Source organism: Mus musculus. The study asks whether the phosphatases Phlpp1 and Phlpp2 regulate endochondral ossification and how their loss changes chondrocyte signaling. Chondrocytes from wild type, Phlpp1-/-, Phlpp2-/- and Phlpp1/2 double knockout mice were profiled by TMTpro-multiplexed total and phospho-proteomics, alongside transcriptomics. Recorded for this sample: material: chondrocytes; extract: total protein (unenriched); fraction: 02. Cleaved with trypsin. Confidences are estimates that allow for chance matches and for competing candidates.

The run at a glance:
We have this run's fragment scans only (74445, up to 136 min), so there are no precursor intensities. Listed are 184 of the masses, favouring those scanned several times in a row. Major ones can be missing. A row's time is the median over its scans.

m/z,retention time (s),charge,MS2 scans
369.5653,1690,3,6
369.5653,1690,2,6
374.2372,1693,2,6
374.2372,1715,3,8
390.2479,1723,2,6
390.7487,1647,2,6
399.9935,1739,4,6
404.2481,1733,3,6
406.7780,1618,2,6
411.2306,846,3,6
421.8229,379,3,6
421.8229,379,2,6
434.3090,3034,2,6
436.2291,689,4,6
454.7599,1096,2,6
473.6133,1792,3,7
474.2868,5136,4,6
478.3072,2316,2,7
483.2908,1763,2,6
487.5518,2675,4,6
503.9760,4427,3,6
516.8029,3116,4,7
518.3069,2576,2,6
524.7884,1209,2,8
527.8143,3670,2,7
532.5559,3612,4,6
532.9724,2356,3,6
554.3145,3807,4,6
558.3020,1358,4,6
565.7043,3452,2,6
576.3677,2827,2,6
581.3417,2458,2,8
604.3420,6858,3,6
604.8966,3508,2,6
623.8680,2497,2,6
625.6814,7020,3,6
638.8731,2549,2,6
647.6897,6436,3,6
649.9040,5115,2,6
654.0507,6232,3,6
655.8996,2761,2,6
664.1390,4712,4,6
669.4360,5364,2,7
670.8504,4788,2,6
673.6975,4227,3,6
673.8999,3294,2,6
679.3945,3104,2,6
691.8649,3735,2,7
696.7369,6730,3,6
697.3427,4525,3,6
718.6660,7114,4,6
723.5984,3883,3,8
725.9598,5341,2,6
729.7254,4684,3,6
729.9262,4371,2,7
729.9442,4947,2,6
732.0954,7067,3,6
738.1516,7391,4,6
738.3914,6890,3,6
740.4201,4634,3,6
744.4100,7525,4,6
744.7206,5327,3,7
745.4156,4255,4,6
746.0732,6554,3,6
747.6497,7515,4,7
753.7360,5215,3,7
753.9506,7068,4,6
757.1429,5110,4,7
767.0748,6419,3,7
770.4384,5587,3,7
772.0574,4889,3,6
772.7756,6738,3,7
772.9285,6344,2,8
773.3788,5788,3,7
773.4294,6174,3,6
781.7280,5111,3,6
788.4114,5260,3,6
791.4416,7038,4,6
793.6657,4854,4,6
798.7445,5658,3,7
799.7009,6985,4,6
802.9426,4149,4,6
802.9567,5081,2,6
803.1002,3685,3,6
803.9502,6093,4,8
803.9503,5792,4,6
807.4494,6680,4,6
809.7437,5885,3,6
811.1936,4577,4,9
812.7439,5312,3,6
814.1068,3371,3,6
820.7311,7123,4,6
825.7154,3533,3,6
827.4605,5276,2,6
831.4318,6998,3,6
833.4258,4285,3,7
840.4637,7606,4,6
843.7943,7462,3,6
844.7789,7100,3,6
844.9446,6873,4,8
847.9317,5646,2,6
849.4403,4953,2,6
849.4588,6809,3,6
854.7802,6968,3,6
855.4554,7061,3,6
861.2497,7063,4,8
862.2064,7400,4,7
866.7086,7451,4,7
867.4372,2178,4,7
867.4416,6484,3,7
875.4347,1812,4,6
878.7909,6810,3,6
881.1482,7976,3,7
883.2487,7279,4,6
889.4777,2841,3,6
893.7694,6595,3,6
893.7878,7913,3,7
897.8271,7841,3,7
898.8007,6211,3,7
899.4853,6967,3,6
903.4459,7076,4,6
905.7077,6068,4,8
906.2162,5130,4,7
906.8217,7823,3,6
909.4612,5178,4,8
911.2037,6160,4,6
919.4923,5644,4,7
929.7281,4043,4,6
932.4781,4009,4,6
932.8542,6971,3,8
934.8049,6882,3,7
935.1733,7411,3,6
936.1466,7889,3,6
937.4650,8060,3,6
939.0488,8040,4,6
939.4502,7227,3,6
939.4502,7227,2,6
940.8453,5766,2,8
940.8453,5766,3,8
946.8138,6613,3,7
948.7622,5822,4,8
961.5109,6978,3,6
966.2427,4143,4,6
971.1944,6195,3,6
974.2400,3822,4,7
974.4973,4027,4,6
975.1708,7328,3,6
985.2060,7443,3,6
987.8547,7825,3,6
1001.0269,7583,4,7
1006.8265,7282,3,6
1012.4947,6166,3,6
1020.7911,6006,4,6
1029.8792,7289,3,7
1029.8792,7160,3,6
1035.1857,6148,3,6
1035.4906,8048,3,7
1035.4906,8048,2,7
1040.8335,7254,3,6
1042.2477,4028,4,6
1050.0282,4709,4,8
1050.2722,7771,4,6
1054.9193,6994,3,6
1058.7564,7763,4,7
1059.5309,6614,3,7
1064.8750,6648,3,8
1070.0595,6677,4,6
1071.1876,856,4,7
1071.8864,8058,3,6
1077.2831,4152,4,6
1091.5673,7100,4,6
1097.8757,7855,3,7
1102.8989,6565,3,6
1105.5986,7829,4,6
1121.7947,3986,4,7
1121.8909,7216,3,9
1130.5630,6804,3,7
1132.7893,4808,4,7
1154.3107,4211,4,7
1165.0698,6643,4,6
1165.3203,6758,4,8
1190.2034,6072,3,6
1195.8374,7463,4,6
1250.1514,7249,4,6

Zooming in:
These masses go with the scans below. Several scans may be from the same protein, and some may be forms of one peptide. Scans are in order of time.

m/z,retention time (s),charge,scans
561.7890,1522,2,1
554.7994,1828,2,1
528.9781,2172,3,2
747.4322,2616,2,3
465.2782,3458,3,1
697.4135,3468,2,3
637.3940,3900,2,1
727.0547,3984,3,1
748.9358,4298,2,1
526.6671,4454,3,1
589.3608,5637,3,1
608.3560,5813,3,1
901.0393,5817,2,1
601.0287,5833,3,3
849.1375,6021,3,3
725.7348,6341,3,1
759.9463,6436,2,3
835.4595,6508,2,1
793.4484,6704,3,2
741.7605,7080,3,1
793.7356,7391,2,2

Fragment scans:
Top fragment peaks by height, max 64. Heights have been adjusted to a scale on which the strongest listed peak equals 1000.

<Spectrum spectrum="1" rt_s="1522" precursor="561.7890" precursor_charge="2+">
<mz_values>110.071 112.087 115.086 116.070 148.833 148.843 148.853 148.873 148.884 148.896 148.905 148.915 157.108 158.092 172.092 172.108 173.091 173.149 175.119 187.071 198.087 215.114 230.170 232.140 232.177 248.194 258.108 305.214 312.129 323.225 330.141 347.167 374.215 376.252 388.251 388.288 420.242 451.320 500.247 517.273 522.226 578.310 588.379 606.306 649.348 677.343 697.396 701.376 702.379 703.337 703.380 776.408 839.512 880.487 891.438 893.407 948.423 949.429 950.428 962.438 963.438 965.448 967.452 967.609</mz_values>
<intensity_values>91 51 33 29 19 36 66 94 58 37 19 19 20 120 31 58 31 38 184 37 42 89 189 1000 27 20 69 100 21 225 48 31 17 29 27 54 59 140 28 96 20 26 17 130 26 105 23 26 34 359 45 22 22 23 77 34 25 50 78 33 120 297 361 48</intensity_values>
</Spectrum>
Putative peptide: (tmtpro)-DGEAVDGR - 99%
Source protein: Ras GTPase-activating-like protein IQGAP2 (Iqgap2, Q3UQ44)
Annotation: 112.087 (immonium R-NH3), 157.108 (y(1)-H2O), 158.092 (y(1)-NH3), 175.119 (y(1)), 187.071 (int(GE)), 215.114 (y(2)-NH3), 232.140 (y(2)), 258.108 (int(GEA)), 305.214 (intact tag), 330.141 (y(3)-NH3), 347.167 (y(3)), 420.242 (b(1)), 500.247 (y(5)-NH3), 517.273 (y(5)), 578.310 (a(3)), 606.306 (b(3)), 649.348 (a(4)), 677.343 (b(4)), 703.337 (y(7)), 776.408 (b(5)), 891.438 (b(6))

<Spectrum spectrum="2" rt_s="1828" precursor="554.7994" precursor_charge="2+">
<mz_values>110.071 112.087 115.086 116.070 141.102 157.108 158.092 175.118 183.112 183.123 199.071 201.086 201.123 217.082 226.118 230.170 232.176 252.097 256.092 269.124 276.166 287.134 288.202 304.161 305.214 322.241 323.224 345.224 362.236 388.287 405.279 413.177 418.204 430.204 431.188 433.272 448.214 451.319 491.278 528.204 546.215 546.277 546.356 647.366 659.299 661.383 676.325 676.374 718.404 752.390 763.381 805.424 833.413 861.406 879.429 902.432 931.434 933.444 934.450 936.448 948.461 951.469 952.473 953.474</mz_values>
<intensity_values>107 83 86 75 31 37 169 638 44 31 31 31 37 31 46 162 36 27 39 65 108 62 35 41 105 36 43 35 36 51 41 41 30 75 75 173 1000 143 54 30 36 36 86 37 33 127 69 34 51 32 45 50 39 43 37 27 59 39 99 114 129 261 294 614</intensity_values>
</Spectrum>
Putative peptide: (tmtpro)-QLDGSER - 99%
Source protein: Ubiquitin-protein ligase E3C (Ube3c, Q80U95)
Annotation: 112.087 (immonium R-NH3), 157.108 (y(1)-H2O), 158.092 (y(1)-NH3), 175.118 (y(1)), 199.071 (int(SE-H2O)), 217.082 (int(SE)), 287.134 (y(2)-NH3), 304.161 (y(2)), 305.214 (intact tag), 405.279 (a(1)), 430.204 (y(4)-H2O), 431.188 (y(4)-NH3), 433.272 (b(1)), 448.214 (y(4)), 546.215 (y(5)-NH3), 546.356 (b(2)), 659.299 (y(6)-NH3), 661.383 (b(3)), 676.325 (y(6)), 718.404 (b(4))

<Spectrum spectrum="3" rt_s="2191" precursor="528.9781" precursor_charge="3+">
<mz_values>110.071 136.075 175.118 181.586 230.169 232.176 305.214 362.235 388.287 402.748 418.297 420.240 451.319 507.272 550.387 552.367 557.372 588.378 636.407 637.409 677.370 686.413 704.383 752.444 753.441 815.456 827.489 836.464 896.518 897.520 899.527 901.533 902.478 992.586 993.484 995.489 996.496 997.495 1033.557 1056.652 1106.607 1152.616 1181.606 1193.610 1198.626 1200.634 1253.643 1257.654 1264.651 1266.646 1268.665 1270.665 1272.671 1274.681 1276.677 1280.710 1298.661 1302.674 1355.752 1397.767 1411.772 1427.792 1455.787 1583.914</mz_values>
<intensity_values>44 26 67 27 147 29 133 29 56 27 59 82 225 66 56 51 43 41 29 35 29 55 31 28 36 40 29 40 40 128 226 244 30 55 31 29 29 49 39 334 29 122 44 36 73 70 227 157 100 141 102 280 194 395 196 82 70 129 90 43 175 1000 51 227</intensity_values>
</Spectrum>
Putative peptide: (tmtpro)-IREESNTK(tmtpro) - 90%
Source protein: Vigilin (Hdlbp, Q8VDJ3)
Annotation: 305.214 (intact tag), 418.297 (b(1)), 451.319 (y(1)), 552.367 (y(2)), 557.372 (b(2)-NH3), 686.413 (b(3)-NH3), 753.441 (y(4)), 815.456 (b(4)-NH3), 1033.557 (b(6))

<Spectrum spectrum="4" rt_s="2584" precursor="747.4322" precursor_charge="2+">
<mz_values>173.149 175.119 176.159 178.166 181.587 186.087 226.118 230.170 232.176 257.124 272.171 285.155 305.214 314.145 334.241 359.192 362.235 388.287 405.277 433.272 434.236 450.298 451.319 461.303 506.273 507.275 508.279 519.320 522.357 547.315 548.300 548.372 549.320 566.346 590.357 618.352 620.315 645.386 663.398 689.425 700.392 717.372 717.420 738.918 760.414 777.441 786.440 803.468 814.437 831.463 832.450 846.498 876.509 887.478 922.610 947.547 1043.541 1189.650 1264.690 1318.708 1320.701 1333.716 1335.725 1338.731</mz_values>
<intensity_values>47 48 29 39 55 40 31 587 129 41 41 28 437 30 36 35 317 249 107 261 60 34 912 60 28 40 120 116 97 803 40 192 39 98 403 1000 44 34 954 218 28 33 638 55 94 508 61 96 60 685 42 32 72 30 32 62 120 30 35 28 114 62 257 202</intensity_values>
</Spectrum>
Putative peptide: (tmtpro)-GANAVNPDK(tmtpro) - 99%
Source protein: Multifunctional procollagen lysine hydroxylase and glycosyltransferase LH3 (Plod3, Q9R0E1)
Annotation: 186.087 (int(AN)), 257.124 (int(ANA)), 285.155 (int(NAV)), 305.214 (intact tag), 334.241 (a(1)), 362.235 (b(1)), 405.277 (a(2)), 433.272 (b(2)), 451.319 (y(1)), 519.320 (a(3)), 547.315 (b(3)), 549.320 (y(2)-NH3), 566.346 (y(2)), 590.357 (a(4)), 618.352 (b(4)), 645.386 (y(3)-H2O), 663.398 (y(3)), 689.425 (a(5)), 700.392 (b(5)-NH3), 717.420 (b(5)), 738.918 (precursor-NH3++), 760.414 (y(4)-NH3), 777.441 (y(4)), 803.468 (a(6)), 814.437 (b(6)-NH3), 831.463 (b(6)), 876.509 (y(5)), 947.547 (y(6)), 1043.541 (b(8))

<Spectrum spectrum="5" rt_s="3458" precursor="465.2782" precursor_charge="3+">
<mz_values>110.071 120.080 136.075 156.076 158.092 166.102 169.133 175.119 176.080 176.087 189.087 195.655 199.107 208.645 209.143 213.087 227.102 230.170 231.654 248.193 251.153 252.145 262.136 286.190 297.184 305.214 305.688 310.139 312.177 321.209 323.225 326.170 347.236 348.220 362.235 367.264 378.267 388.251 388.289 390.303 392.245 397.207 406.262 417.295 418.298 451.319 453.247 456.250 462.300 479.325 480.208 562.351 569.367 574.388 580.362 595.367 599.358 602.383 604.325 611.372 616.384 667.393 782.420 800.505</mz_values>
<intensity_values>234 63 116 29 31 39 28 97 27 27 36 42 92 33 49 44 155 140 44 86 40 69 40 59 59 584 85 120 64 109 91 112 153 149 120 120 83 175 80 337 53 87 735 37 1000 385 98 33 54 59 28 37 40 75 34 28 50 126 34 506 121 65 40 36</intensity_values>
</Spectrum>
Putative peptide: (tmtpro)-IPPDSEK(tmtpro) - 85%; (tmtpro)-LPPDSEK(tmtpro) - 15%
The sequence fits with Ile and with Leu.
Source protein: Vigilin (Hdlbp, Q8VDJ3) (or a close relative)
Annotation for the leading candidate: 305.214 (intact tag), 310.139 (int(PPD)), 390.303 (a(1)), 418.298 (b(1)), 451.319 (y(1)), 562.351 (y(2)-H2O), 580.362 (y(2)), 667.393 (y(3)), 782.420 (y(4))

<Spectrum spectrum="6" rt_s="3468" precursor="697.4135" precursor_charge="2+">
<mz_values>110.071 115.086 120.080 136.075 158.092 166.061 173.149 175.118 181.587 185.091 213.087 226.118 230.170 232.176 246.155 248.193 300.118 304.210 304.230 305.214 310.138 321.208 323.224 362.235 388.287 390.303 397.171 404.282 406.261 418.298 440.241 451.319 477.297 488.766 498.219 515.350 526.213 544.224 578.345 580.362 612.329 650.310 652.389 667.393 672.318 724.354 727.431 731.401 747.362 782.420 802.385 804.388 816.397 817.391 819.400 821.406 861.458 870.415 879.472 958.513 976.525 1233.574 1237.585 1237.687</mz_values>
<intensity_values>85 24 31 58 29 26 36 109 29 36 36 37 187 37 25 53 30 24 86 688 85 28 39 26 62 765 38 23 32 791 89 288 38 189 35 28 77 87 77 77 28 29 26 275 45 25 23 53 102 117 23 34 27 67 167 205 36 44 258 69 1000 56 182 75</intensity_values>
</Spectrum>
Same neutral mass as scan 5, in a different charge state and at about the same time. The peaks in common include scan 5's b(1), y(1), y(2), y(3) and y(4).
Putative peptide: (tmtpro)-IPPDSEK(tmtpro) - 85%; (tmtpro)-LPPDSEK(tmtpro) - 15%
The sequence fits with Ile and with Leu.
Source protein: Vigilin (Hdlbp, Q8VDJ3) (or a close relative)
Annotation for the leading candidate: 185.091 (int(PD-CO)), 213.087 (int(PD)), 300.118 (int(PDS)), 305.214 (intact tag), 310.138 (int(PPD)), 390.303 (a(1)), 397.171 (int(PPDS)), 418.298 (b(1)), 440.241 (y(5)++), 451.319 (y(1)), 488.766 (y(6)++), 515.350 (b(2)), 526.213 (int(PPDSE)), 580.362 (y(2)), 667.393 (y(3)), 727.431 (b(4)), 782.420 (y(4)), 861.458 (y(5)-H2O), 879.472 (y(5)), 958.513 (y(6)-H2O), 976.525 (y(6))

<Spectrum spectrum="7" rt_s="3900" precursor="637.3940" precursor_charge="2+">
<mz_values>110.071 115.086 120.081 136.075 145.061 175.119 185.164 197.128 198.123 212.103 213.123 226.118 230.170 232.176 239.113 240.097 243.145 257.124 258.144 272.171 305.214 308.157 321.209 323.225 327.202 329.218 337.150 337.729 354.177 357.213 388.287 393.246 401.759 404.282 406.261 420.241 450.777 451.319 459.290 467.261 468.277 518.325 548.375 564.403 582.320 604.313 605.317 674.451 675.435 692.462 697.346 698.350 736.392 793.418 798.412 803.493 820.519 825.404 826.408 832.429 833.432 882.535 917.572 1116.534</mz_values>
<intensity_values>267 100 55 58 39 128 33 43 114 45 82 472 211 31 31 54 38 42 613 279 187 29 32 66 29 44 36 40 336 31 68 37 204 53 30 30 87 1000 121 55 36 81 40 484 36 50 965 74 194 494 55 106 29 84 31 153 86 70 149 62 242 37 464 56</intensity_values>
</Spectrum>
Putative peptide: SGLVPQQIK(tmtpro) - 99%
Source protein: Vigilin (Hdlbp, Q8VDJ3)
Annotation: 145.061 (b(2)), 197.128 (int(VP)), 198.123 (int(PQ-CO)), 226.118 (int(PQ)), 257.124 (int(QQ)), 258.144 (b(3)), 305.214 (intact tag), 329.218 (a(4)), 354.177 (int(PQQ)), 357.213 (b(4)), 450.777 (y(5)-NH3++), 451.319 (y(1)), 459.290 (y(5)++), 467.261 (int(PQQI)), 564.403 (y(2)), 582.320 (b(6)), 674.451 (y(3)-H2O), 675.435 (y(3)-NH3), 692.462 (y(3)), 803.493 (y(4)-NH3), 820.519 (y(4)), 917.572 (y(5))

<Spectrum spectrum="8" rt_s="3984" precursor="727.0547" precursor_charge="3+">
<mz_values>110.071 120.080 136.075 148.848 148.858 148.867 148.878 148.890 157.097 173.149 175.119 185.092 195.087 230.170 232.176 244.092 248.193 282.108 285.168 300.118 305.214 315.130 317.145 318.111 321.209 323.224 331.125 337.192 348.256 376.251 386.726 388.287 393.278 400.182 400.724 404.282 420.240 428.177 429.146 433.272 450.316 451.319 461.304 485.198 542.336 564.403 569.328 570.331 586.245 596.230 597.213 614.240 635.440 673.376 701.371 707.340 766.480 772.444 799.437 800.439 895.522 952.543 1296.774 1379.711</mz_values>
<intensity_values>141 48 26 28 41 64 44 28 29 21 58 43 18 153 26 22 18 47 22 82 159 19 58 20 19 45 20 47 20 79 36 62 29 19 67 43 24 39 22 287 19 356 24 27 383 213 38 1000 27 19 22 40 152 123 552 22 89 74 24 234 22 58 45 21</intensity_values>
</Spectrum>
Putative peptide: (tmtpro)-AGHMVPSDQGEMALK(tmtpro) - 99%
Source protein: Retinoid-inducible serine carboxypeptidase (Scpep1, Q920A5)
Annotation: 110.071 (immonium H), 157.097 (int(PS-CO)), 185.092 (int(PS)), 195.087 (int(GH)), 244.092 (int(DQ)), 282.108 (int(PSD-H2O)), 300.118 (int(PSD)), 305.214 (intact tag), 315.130 (int(QGE)), 318.111 (int(GEM)), 331.125 (int(SDQ)), 348.256 (a(1)), 376.251 (b(1)), 400.724 (b(5)++), 428.177 (int(PSDQ)), 433.272 (b(2)), 451.319 (y(1)), 485.198 (int(PSDQG)), 542.336 (a(3)), 564.403 (y(2)), 570.331 (b(3)), 614.240 (int(PSDQGE)), 635.440 (y(3)), 673.376 (a(4)), 701.371 (b(4)), 707.340 (b(11)++), 766.480 (y(4)), 772.444 (a(5)), 800.439 (b(5)), 895.522 (y(5)), 952.543 (y(6)), 1379.711 (y(10))

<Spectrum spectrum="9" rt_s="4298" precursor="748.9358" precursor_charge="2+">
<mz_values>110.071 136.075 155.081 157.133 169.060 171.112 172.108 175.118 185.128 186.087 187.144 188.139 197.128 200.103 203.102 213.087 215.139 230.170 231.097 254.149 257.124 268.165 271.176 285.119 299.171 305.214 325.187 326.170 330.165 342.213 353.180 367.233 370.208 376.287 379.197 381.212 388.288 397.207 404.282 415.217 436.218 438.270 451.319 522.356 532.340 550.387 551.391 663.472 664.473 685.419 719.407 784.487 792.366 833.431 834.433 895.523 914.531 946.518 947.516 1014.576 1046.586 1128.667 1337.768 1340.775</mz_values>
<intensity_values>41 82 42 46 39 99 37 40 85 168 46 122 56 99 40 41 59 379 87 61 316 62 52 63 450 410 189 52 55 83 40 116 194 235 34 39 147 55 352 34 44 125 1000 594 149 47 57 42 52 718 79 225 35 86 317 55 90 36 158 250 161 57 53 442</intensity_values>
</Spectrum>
Putative peptide: LGQALTEVYAK(tmtpro) - 99%
Source protein: Vigilin (Hdlbp, Q8VDJ3)
Annotation: 136.075 (immonium Y), 171.112 (b(2)), 257.124 (int(GQA)), 271.176 (a(3)), 299.171 (b(3)), 305.214 (intact tag), 330.165 (int(TEV)), 342.213 (a(4)), 353.180 (b(4)-NH3), 370.208 (b(4)), 415.217 (int(ALTE)), 451.319 (y(1)), 522.356 (y(2)), 685.419 (y(3)), 784.487 (y(4)), 895.523 (y(5)-H2O), 1014.576 (y(6))

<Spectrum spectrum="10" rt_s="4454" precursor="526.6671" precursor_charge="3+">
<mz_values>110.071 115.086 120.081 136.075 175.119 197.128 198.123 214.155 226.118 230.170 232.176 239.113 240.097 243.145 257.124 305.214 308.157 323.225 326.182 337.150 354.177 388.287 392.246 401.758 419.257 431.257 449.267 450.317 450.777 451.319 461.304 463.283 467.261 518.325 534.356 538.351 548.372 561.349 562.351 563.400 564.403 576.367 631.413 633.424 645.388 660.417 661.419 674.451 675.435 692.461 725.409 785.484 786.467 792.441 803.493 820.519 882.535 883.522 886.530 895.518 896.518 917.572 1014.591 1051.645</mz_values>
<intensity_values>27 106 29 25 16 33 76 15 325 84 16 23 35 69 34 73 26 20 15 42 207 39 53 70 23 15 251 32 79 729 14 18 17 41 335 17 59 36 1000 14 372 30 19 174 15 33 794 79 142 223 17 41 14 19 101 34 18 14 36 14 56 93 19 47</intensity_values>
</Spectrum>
Against scan 7, this peptide measures about 304.21 Da heavier. Recurring here: that scan's y(1), y(2), y(3), y(4) and y(5). Moved by the same mass: scan 7's b(2) to 449.267, b(3) to 562.351, b(4) to 661.419, b(6) to 886.530.
Putative peptide: (tmtpro)-SGLVPQQIK(tmtpro) - 99%
Source protein: Vigilin (Hdlbp, Q8VDJ3)
Annotation: 197.128 (int(VP)), 198.123 (int(PQ-CO)), 226.118 (int(PQ)), 257.124 (int(QQ)), 305.214 (intact tag), 354.177 (int(PQQ)), 392.246 (b(1)), 431.257 (b(2)-H2O), 449.267 (b(2)), 450.777 (y(5)-NH3++), 451.319 (y(1)), 467.261 (int(PQQI)), 534.356 (a(3)), 562.351 (b(3)), 564.403 (y(2)), 633.424 (a(4)), 661.419 (b(4)), 674.451 (y(3)-H2O), 675.435 (y(3)-NH3), 692.461 (y(3)), 803.493 (y(4)-NH3), 820.519 (y(4)), 886.530 (b(6)), 917.572 (y(5)), 1014.591 (b(7))

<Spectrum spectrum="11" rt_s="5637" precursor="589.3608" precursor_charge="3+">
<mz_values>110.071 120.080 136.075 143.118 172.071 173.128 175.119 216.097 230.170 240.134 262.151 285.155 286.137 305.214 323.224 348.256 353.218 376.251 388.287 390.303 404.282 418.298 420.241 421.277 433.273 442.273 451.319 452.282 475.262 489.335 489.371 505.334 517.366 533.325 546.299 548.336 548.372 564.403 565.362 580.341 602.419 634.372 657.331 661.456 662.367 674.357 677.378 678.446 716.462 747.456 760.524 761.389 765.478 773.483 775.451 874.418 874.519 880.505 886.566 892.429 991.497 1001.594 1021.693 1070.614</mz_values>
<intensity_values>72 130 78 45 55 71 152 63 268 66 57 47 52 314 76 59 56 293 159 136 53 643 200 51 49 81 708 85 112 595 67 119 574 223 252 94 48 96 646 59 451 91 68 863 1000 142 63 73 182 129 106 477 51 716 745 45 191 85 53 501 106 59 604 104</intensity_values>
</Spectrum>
Putative peptide: (tmtpro)-AILNGIDSINK(tmtpro) - 99%
Source protein: Structural maintenance of chromosomes protein 3 (Smc3, Q9CW03)
Annotation: 285.155 (int(LNG)), 305.214 (intact tag), 348.256 (a(1)), 376.251 (b(1)), 451.319 (y(1)), 489.335 (b(2)), 548.336 (y(2)-NH3), 565.362 (y(2)), 602.419 (b(3)), 678.446 (y(3)), 716.462 (b(4)), 765.478 (y(4)), 773.483 (b(5)), 880.505 (y(5)), 886.566 (b(6)), 1001.594 (b(7)), 1070.614 (b(8)-H2O)
Further peaks fit a co-eluting peptide: (tmtpro)-DIELVMSQANVSR [z=3] - 175.119 (y(1)), 262.151 (y(2)), 475.262 (y(4)), 533.325 (b(2)), 546.299 (y(5)), 662.367 (b(3)), 674.357 (y(6)), 761.389 (y(7)), 775.451 (b(4)), 874.519 (b(5)), 892.429 (y(8)), 991.497 (y(9))

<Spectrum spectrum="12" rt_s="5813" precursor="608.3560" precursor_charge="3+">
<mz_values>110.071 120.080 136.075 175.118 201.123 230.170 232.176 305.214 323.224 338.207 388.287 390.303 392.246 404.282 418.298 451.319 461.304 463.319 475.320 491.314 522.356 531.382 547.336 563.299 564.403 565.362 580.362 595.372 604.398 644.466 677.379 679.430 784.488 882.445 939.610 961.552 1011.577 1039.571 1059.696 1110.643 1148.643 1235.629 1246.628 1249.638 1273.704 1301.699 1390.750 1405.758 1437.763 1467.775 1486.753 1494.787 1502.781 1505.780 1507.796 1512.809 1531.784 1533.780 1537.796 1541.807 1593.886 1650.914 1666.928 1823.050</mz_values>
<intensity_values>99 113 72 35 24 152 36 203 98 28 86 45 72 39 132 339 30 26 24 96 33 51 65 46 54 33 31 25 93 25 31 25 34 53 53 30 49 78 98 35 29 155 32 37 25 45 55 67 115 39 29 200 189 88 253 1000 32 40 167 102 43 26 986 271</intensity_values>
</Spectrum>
Putative peptide: (tmtpro)-LGQALTEVYAK(tmtpro) + a sodium ion in place of a proton (+21.982 Da) (site open) - 40%
Source protein: Vigilin (Hdlbp, Q8VDJ3), if the peptide is right
Annotation: 136.075 (immonium Y), 305.214 (intact tag), 390.303 (a(1)), 418.298 (b(1)), 451.319 (y(1)), 475.320 (b(2)), 522.356 (y(2)), 784.488 (y(4)), 1011.577 (a(7)), 1039.571 (b(7)), 1273.704 (a(9)), 1301.699 (b(9)), 1405.758 (y(10)), 1823.050 (precursor)

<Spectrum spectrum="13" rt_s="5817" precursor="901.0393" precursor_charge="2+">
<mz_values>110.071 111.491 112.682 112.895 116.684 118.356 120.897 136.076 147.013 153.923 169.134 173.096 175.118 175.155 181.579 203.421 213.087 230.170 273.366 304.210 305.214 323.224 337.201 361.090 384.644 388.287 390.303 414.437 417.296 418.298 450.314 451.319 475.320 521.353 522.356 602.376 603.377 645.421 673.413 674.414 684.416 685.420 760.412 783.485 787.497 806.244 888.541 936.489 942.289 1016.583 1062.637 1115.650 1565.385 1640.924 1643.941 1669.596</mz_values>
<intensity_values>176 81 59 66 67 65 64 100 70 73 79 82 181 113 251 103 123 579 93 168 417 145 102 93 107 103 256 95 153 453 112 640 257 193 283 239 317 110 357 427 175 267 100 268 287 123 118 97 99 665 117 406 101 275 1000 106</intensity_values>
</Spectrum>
Relative to scan 9, this peptide measures about 304.21 Da heavier. Shared peaks include scan 9's y(1), y(2) and y(3). Moved by the same mass: that scan's b(2) to 475.320, b(3) to 603.377, b(4) to 674.414.
Putative peptide: (tmtpro)-LGQALTEVYAK(tmtpro) - 99%
Source protein: Vigilin (Hdlbp, Q8VDJ3)
Annotation: 136.076 (immonium Y), 305.214 (intact tag), 390.303 (a(1)), 418.298 (b(1)), 451.319 (y(1)), 475.320 (b(2)), 522.356 (y(2)), 603.377 (b(3)), 674.414 (b(4)), 685.420 (y(3)), 787.497 (b(5)), 888.541 (b(6))

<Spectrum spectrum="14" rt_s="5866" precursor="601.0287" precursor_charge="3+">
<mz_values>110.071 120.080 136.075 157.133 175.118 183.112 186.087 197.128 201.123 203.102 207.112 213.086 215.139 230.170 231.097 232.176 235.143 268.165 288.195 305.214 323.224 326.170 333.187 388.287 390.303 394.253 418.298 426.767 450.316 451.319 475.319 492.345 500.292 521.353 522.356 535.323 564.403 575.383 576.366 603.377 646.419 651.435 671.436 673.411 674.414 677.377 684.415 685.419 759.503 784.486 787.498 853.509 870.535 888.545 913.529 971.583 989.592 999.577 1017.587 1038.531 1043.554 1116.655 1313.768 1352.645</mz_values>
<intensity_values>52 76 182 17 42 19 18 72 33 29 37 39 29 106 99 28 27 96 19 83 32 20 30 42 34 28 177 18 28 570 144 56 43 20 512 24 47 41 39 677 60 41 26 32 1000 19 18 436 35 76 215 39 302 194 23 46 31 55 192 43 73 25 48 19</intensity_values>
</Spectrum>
The same neutral mass as scan 13, at another charge. Shared peaks include that scan's b(2), b(3), b(4), b(5), b(6), y(1), y(2) and y(3).
Putative peptide: (tmtpro)-LGQALTEVYAK(tmtpro) - 99%
Source protein: Vigilin (Hdlbp, Q8VDJ3)
Annotation: 136.075 (immonium Y), 186.087 (int(GQ)), 197.128 (int(LT-H2O)), 203.102 (int(TE-CO)), 213.086 (int(TE-H2O)), 215.139 (int(LT)), 231.097 (int(TE)), 305.214 (intact tag), 390.303 (a(1)), 418.298 (b(1)), 451.319 (y(1)), 475.319 (b(2)), 522.356 (y(2)), 575.383 (a(3)), 603.377 (b(3)), 646.419 (a(4)), 674.414 (b(4)), 685.419 (y(3)), 759.503 (a(5)), 784.486 (y(4)), 787.498 (b(5)), 870.535 (b(6)-H2O), 888.545 (b(6)), 913.529 (y(5)), 989.592 (a(7)), 999.577 (b(7)-H2O), 1017.587 (b(7)), 1116.655 (b(8))

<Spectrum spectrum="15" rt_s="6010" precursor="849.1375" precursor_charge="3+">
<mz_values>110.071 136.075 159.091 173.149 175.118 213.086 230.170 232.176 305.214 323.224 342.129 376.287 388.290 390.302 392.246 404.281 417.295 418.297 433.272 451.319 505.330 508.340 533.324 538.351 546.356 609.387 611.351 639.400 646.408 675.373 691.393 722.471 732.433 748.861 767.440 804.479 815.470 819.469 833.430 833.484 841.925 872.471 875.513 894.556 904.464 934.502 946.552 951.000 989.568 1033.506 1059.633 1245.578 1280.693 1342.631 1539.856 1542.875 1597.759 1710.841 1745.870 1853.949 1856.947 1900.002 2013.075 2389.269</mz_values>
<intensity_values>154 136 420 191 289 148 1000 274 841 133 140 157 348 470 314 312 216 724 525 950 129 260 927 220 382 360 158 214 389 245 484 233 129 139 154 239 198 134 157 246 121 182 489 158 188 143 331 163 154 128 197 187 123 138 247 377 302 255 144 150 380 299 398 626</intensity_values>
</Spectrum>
Putative peptide: (tmtpro)-IDLPAENSNSETIIITGK(tmtpro) plus a sodium ion in place of a proton (+21.982 Da), site not determined - 90%
Source protein: Vigilin (Hdlbp, Q8VDJ3)
Annotation: 305.214 (intact tag), 390.302 (a(1)), 418.297 (b(1)), 451.319 (y(1)), 505.330 (a(2)), 508.340 (y(2)), 533.324 (b(2)), 609.387 (y(3)), 646.408 (b(3)), 722.471 (y(4)), 1597.759 (b(12)), 1710.841 (b(13)), 1900.002 (y(15)), 2013.075 (y(16))

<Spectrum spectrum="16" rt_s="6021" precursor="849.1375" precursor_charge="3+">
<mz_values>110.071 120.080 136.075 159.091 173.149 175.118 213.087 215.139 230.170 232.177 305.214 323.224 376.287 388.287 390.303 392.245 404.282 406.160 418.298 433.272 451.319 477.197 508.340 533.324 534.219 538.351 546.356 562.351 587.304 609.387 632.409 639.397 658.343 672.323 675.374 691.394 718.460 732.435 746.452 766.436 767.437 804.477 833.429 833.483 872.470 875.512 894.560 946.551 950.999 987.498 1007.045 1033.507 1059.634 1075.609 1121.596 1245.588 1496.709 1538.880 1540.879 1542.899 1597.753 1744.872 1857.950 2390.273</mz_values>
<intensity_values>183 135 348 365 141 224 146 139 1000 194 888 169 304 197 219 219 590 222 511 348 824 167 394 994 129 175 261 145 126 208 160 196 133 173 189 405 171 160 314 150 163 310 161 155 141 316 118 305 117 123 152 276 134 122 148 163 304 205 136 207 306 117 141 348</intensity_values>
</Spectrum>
Putative peptide: (tmtpro)-IDLPAENSNSETIIITGK(tmtpro), carrying a sodium ion in place of a proton (+21.982 Da) at an undetermined site - 40%
Source protein: Vigilin (Hdlbp, Q8VDJ3), if the peptide is right
Annotation: 305.214 (intact tag), 390.303 (a(1)), 418.298 (b(1)), 451.319 (y(1)), 508.340 (y(2)), 533.324 (b(2)), 609.387 (y(3)), 1007.045 (y(16)++), 1496.709 (b(11)), 1597.753 (b(12))

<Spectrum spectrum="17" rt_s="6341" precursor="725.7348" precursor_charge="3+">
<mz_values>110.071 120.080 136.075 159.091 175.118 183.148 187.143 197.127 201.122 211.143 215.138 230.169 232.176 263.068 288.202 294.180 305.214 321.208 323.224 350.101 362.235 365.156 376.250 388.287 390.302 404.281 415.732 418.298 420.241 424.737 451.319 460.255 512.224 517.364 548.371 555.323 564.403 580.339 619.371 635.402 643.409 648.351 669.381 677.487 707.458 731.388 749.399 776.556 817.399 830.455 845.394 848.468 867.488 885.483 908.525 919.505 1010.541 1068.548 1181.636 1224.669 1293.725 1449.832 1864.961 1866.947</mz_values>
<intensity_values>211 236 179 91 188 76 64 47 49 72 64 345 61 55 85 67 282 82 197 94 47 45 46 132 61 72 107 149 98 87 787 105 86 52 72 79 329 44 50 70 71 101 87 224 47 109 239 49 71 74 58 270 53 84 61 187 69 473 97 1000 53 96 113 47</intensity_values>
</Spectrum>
Putative peptide: (tmtpro)-DLDTVASDMM(ox)VLLK(tmtpro) - 50%; (tmtpro)-DLDTVASDM(ox)MVLLK(tmtpro) - 45%
Localization is not certain.
Source protein: Retinoid-inducible serine carboxypeptidase (Scpep1, Q920A5)
Annotation for the leading candidate: 305.214 (intact tag), 420.241 (b(1)), 451.319 (y(1)), 564.403 (y(2)), 648.351 (b(3)), 677.487 (y(3)), 731.388 (b(4)-H2O), 749.399 (b(4)), 776.556 (y(4)), 830.455 (b(5)-H2O), 848.468 (b(5)), 919.505 (b(6))

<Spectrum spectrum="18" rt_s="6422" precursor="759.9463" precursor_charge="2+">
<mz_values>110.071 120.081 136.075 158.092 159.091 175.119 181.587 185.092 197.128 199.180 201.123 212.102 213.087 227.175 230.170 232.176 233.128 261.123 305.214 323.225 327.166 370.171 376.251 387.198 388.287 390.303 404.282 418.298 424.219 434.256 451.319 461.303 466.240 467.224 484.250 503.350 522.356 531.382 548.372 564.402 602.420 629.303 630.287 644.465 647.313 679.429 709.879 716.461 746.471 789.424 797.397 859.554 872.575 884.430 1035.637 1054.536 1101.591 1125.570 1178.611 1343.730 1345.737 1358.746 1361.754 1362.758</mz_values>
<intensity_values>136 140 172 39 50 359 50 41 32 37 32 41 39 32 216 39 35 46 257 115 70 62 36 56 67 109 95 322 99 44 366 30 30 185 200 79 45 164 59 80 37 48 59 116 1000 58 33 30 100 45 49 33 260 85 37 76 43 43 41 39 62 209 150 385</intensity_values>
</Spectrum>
Putative peptide: (tmtpro)-LLLLDYPPDR - 99%
Source protein: Multifunctional procollagen lysine hydroxylase and glycosyltransferase LH3 (Plod3, Q9R0E1)
Annotation: 136.075 (immonium Y), 158.092 (y(1)-NH3), 175.119 (y(1)), 185.092 (int(PD-CO)), 199.180 (int(LL-CO)), 213.087 (int(PD)), 227.175 (int(LL)), 233.128 (int(YP-CO)), 261.123 (int(YP)), 305.214 (intact tag), 370.171 (y(3)-NH3), 387.198 (y(3)), 390.303 (a(1)), 418.298 (b(1)), 466.240 (y(4)-H2O), 467.224 (y(4)-NH3), 484.250 (y(4)), 531.382 (b(2)), 629.303 (y(5)-H2O), 630.287 (y(5)-NH3), 644.465 (b(3)), 647.313 (y(5)), 872.575 (b(5)), 1035.637 (b(6)), 1101.591 (y(9))
Further peaks fit a co-eluting peptide: (tmtpro)-EYAESIGAIVVETSAK(tmtpro) [z=3] - 451.319 (y(1)), 522.356 (y(2)), 797.397 (b(4)), 884.430 (b(5)), 1054.536 (b(7)), 1125.570 (b(8))

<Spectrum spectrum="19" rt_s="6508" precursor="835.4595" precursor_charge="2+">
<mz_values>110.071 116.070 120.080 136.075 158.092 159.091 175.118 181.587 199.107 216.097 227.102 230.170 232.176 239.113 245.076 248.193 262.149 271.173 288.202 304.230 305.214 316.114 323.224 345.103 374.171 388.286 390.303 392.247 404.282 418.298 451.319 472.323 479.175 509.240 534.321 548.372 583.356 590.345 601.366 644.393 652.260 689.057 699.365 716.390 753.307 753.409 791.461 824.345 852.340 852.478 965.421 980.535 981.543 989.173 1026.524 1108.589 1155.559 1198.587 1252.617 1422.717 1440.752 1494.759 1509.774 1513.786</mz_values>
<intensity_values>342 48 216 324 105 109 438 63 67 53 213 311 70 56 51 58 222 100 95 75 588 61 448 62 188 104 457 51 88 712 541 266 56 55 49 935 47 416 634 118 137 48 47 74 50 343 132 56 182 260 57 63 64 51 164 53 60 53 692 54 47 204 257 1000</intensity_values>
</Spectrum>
Putative peptide: (tmtpro)-LPEFYDEALLR - 99%
Source protein: Ubiquitin-protein ligase E3C (Ube3c, Q80U95)
Annotation: 120.080 (immonium F), 136.075 (immonium Y), 158.092 (y(1)-NH3), 175.118 (y(1)), 271.173 (y(2)-NH3), 288.202 (y(2)), 305.214 (intact tag), 316.114 (int(DEA)), 374.171 (int(PEF)), 390.303 (a(1)), 418.298 (b(1)), 472.323 (y(4)), 479.175 (int(YDEA)), 583.356 (y(5)-H2O), 601.366 (y(5)), 644.393 (b(3)), 652.260 (int(PEFYD)), 699.365 (y(6)-NH3), 716.390 (y(6)), 791.461 (b(4)), 1026.524 (y(8)), 1155.559 (y(9)), 1198.587 (b(7)), 1252.617 (y(10))

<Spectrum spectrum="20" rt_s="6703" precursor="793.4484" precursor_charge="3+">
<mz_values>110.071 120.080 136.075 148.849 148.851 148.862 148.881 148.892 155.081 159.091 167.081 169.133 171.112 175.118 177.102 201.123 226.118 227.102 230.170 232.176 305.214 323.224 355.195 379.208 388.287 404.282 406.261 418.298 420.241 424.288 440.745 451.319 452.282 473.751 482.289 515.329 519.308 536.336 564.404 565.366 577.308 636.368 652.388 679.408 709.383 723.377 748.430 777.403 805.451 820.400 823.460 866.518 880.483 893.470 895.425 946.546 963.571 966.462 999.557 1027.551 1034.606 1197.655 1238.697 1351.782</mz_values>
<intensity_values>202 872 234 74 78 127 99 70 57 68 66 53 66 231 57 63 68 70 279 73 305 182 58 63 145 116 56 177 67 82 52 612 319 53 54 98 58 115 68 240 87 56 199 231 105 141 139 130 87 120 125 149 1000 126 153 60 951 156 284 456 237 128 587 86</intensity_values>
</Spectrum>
Putative peptide: (tmtpro)-FLNSGGFIGFAPTIHQIVR - 99%
Source protein: Multifunctional procollagen lysine hydroxylase and glycosyltransferase LH3 (Plod3, Q9R0E1)
Annotation: 110.071 (immonium H), 120.080 (immonium F), 171.112 (int(IG)), 175.118 (y(1)), 305.214 (intact tag), 379.208 (int(IHQ)), 424.288 (a(1)), 452.282 (b(1)), 482.289 (y(8)++), 515.329 (y(4)), 565.366 (b(2)), 577.308 (int(PTIHQ)), 652.388 (y(5)), 679.408 (b(3)), 748.430 (b(4)-H2O), 805.451 (b(5)-H2O), 823.460 (b(5)), 866.518 (y(7)), 880.483 (b(6)), 946.546 (y(8)-NH3), 963.571 (y(8)), 999.557 (a(7)), 1027.551 (b(7)), 1034.606 (y(9)), 1197.655 (b(9)), 1238.697 (y(11)), 1351.782 (y(12))

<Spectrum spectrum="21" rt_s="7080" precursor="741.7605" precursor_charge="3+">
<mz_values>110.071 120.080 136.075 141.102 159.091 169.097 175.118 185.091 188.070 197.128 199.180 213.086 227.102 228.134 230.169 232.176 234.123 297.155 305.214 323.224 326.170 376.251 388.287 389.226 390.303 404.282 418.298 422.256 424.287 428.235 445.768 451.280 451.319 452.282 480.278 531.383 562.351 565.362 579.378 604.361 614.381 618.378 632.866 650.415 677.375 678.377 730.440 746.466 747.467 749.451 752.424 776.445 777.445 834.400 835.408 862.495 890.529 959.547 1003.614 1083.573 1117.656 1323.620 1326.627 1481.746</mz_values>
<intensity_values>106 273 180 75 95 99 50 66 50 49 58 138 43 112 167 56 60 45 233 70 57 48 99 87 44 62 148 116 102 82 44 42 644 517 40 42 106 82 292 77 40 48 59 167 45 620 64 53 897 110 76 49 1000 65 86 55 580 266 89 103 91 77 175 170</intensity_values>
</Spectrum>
Putative peptide: (tmtpro)-FPEVIINFPDPAQK(tmtpro) - 99%
Source protein: Vigilin (Hdlbp, Q8VDJ3)
Annotation: 120.080 (immonium F), 141.102 (int(PA-CO)), 169.097 (int(PA)), 185.091 (int(PD-CO)), 213.086 (int(PD)), 227.102 (int(PE)), 228.134 (int(IN)), 297.155 (int(PAQ)), 305.214 (intact tag), 326.170 (int(PEV)), 424.287 (a(1)), 451.319 (y(1)), 452.282 (b(1)), 480.278 (y(6)++), 562.351 (y(2)-NH3), 579.378 (y(2)), 650.415 (y(3)), 678.377 (b(3)), 730.440 (y(4)-NH3), 747.467 (y(4)), 749.451 (a(4)), 777.445 (b(4)), 862.495 (y(5)), 890.529 (b(5)), 959.547 (y(6)), 1003.614 (b(6)), 1117.656 (b(7))

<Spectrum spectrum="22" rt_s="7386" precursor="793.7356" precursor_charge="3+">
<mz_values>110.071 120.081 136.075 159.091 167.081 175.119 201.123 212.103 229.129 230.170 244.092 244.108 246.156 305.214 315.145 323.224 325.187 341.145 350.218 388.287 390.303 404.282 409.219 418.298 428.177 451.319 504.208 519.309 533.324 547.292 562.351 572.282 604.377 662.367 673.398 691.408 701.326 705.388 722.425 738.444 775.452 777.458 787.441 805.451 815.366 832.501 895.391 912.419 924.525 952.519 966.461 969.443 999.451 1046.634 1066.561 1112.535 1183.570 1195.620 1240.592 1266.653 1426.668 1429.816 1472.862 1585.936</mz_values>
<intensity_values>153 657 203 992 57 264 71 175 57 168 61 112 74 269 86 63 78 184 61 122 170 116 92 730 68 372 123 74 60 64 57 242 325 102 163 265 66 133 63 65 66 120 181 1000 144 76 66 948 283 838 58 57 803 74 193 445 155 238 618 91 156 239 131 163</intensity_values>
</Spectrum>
Putative peptide: (tmtpro)-LWSNFWGALSPNEYYAR selected as M+1 - 99%
Source protein: Multifunctional procollagen lysine hydroxylase and glycosyltransferase LH3 (Plod3, Q9R0E1)
Annotation: 120.081 (immonium F), 136.075 (immonium Y), 159.091 (immonium W), 175.119 (y(1)), 201.123 (int(LS)), 212.103 (int(PN)), 229.129 (y(2)-NH3), 244.092 (int(NE)), 244.108 (int(WG)), 246.156 (y(2)), 305.214 (intact tag), 315.145 (int(WGA)), 341.145 (int(PNE)), 390.303 (a(1)), 409.219 (y(3)), 418.298 (b(1)), 428.177 (int(SPNE)), 504.208 (int(PNEY)), 572.282 (y(4)), 604.377 (b(2)), 673.398 (b(3)-H2O), 691.408 (b(3)), 701.326 (y(5)), 777.458 (a(4)), 787.441 (b(4)-H2O), 805.451 (b(4)), 815.366 (y(6)), 895.391 (y(7)-NH3), 912.419 (y(7)), 924.525 (a(5)), 952.519 (b(5)), 999.451 (y(8)), 1112.535 (y(9)), 1183.570 (y(10)), 1195.620 (b(7)), 1240.592 (y(11)), 1266.653 (b(8)), 1426.668 (y(12))

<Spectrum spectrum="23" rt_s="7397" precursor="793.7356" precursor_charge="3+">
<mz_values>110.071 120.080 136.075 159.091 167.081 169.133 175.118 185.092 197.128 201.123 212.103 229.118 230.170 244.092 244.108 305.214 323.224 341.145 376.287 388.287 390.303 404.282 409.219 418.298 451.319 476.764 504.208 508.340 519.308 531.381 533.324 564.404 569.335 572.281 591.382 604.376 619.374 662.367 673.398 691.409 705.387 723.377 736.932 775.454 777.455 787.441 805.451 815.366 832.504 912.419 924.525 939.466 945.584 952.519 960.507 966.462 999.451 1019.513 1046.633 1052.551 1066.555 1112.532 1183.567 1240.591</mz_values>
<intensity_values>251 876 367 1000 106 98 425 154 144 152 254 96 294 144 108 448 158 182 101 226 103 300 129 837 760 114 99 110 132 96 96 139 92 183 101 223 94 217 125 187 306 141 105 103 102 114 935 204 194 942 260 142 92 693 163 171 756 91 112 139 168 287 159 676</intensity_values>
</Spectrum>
Putative peptide: (tmtpro)-LWSNFWGALSPNEYYAR selected as M+1 - 99%
Source protein: Multifunctional procollagen lysine hydroxylase and glycosyltransferase LH3 (Plod3, Q9R0E1)
Annotation: 120.080 (immonium F), 136.075 (immonium Y), 159.091 (immonium W), 167.081 (int(SP-H2O)), 175.118 (y(1)), 185.092 (int(SP)), 201.123 (int(LS)), 212.103 (int(PN)), 244.092 (int(NE)), 244.108 (int(WG)), 305.214 (intact tag), 341.145 (int(PNE)), 390.303 (a(1)), 409.219 (y(3)), 418.298 (b(1)), 504.208 (int(PNEY)), 572.281 (y(4)), 604.376 (b(2)), 673.398 (b(3)-H2O), 691.409 (b(3)), 777.455 (a(4)), 787.441 (b(4)-H2O), 805.451 (b(4)), 815.366 (y(6)), 912.419 (y(7)), 924.525 (a(5)), 952.519 (b(5)), 999.451 (y(8)), 1112.532 (y(9)), 1183.567 (y(10)), 1240.591 (y(11))

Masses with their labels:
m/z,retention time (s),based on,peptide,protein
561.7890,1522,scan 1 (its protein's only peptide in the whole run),(tmtpro)-DGEAVDGR,Iqgap2 (rests on one peptide)
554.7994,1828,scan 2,(tmtpro)-QLDGSER,Ube3c
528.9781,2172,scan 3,(tmtpro)-IREESNTK(tmtpro),Hdlbp
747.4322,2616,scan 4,(tmtpro)-GANAVNPDK(tmtpro),Plod3
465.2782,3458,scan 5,(tmtpro)-IPPDSEK(tmtpro),Hdlbp (or a close relative)
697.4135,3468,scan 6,(tmtpro)-IPPDSEK(tmtpro),Hdlbp (or a close relative)
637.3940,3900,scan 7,SGLVPQQIK(tmtpro),Hdlbp
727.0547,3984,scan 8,(tmtpro)-AGHMVPSDQGEMALK(tmtpro),Scpep1
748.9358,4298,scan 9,LGQALTEVYAK(tmtpro),Hdlbp
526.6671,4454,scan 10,(tmtpro)-SGLVPQQIK(tmtpro),Hdlbp
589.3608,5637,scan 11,(tmtpro)-AILNGIDSINK(tmtpro),Smc3
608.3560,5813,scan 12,"(tmtpro)-LGQALTEVYAK(tmtpro) and a sodium ion in place of a proton (+21.982 Da), position not fixed by the fragments (only a guess)","Hdlbp, if the peptide is right"
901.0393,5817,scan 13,(tmtpro)-LGQALTEVYAK(tmtpro),Hdlbp
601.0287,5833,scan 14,(tmtpro)-LGQALTEVYAK(tmtpro),Hdlbp
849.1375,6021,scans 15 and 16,(tmtpro)-IDLPAENSNSETIIITGK(tmtpro) + a sodium ion in place of a proton (+21.982 Da) (site open),Hdlbp
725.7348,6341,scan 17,(tmtpro)-DLDTVASDMM(ox)VLLK(tmtpro) (site uncertain),Scpep1
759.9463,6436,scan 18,(tmtpro)-LLLLDYPPDR,Plod3
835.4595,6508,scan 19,(tmtpro)-LPEFYDEALLR,Ube3c
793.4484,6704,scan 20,(tmtpro)-FLNSGGFIGFAPTIHQIVR,Plod3
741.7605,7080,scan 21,(tmtpro)-FPEVIINFPDPAQK(tmtpro),Hdlbp
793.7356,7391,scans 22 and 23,(tmtpro)-LWSNFWGALSPNEYYAR selected as M+1,Plod3

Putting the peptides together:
- Scans 2 and 19: 2 peptides of Ubiquitin-protein ligase E3C (Ube3c, Q80U95). These scans cover residues 131-137 and 1057-1067 of its 1083 residues.
- Scans 3, 5, 6, 7, 9, 10, 13, 14, 15 and 21: 6 peptides of Vigilin (Hdlbp, Q8VDJ3). These scans cover residues 17-25, 350-360, 471-477, 537-550 and 607-632 of its 1268 residues. 1 of the peptides could also come from a close relative. Scans 12 and 16 may belong here too.
- Scans 4, 18, 20, 22 and 23: 4 peptides of Multifunctional procollagen lysine hydroxylase and glycosyltransferase LH3 (Plod3, Q9R0E1). These scans cover residues 33-41, 166-184, 321-330 and 427-443 of its 741 residues.
- Scans 8 and 17: 2 peptides of Retinoid-inducible serine carboxypeptidase (Scpep1, Q920A5). These scans cover residues 134-147 and 429-443 of its 452 residues.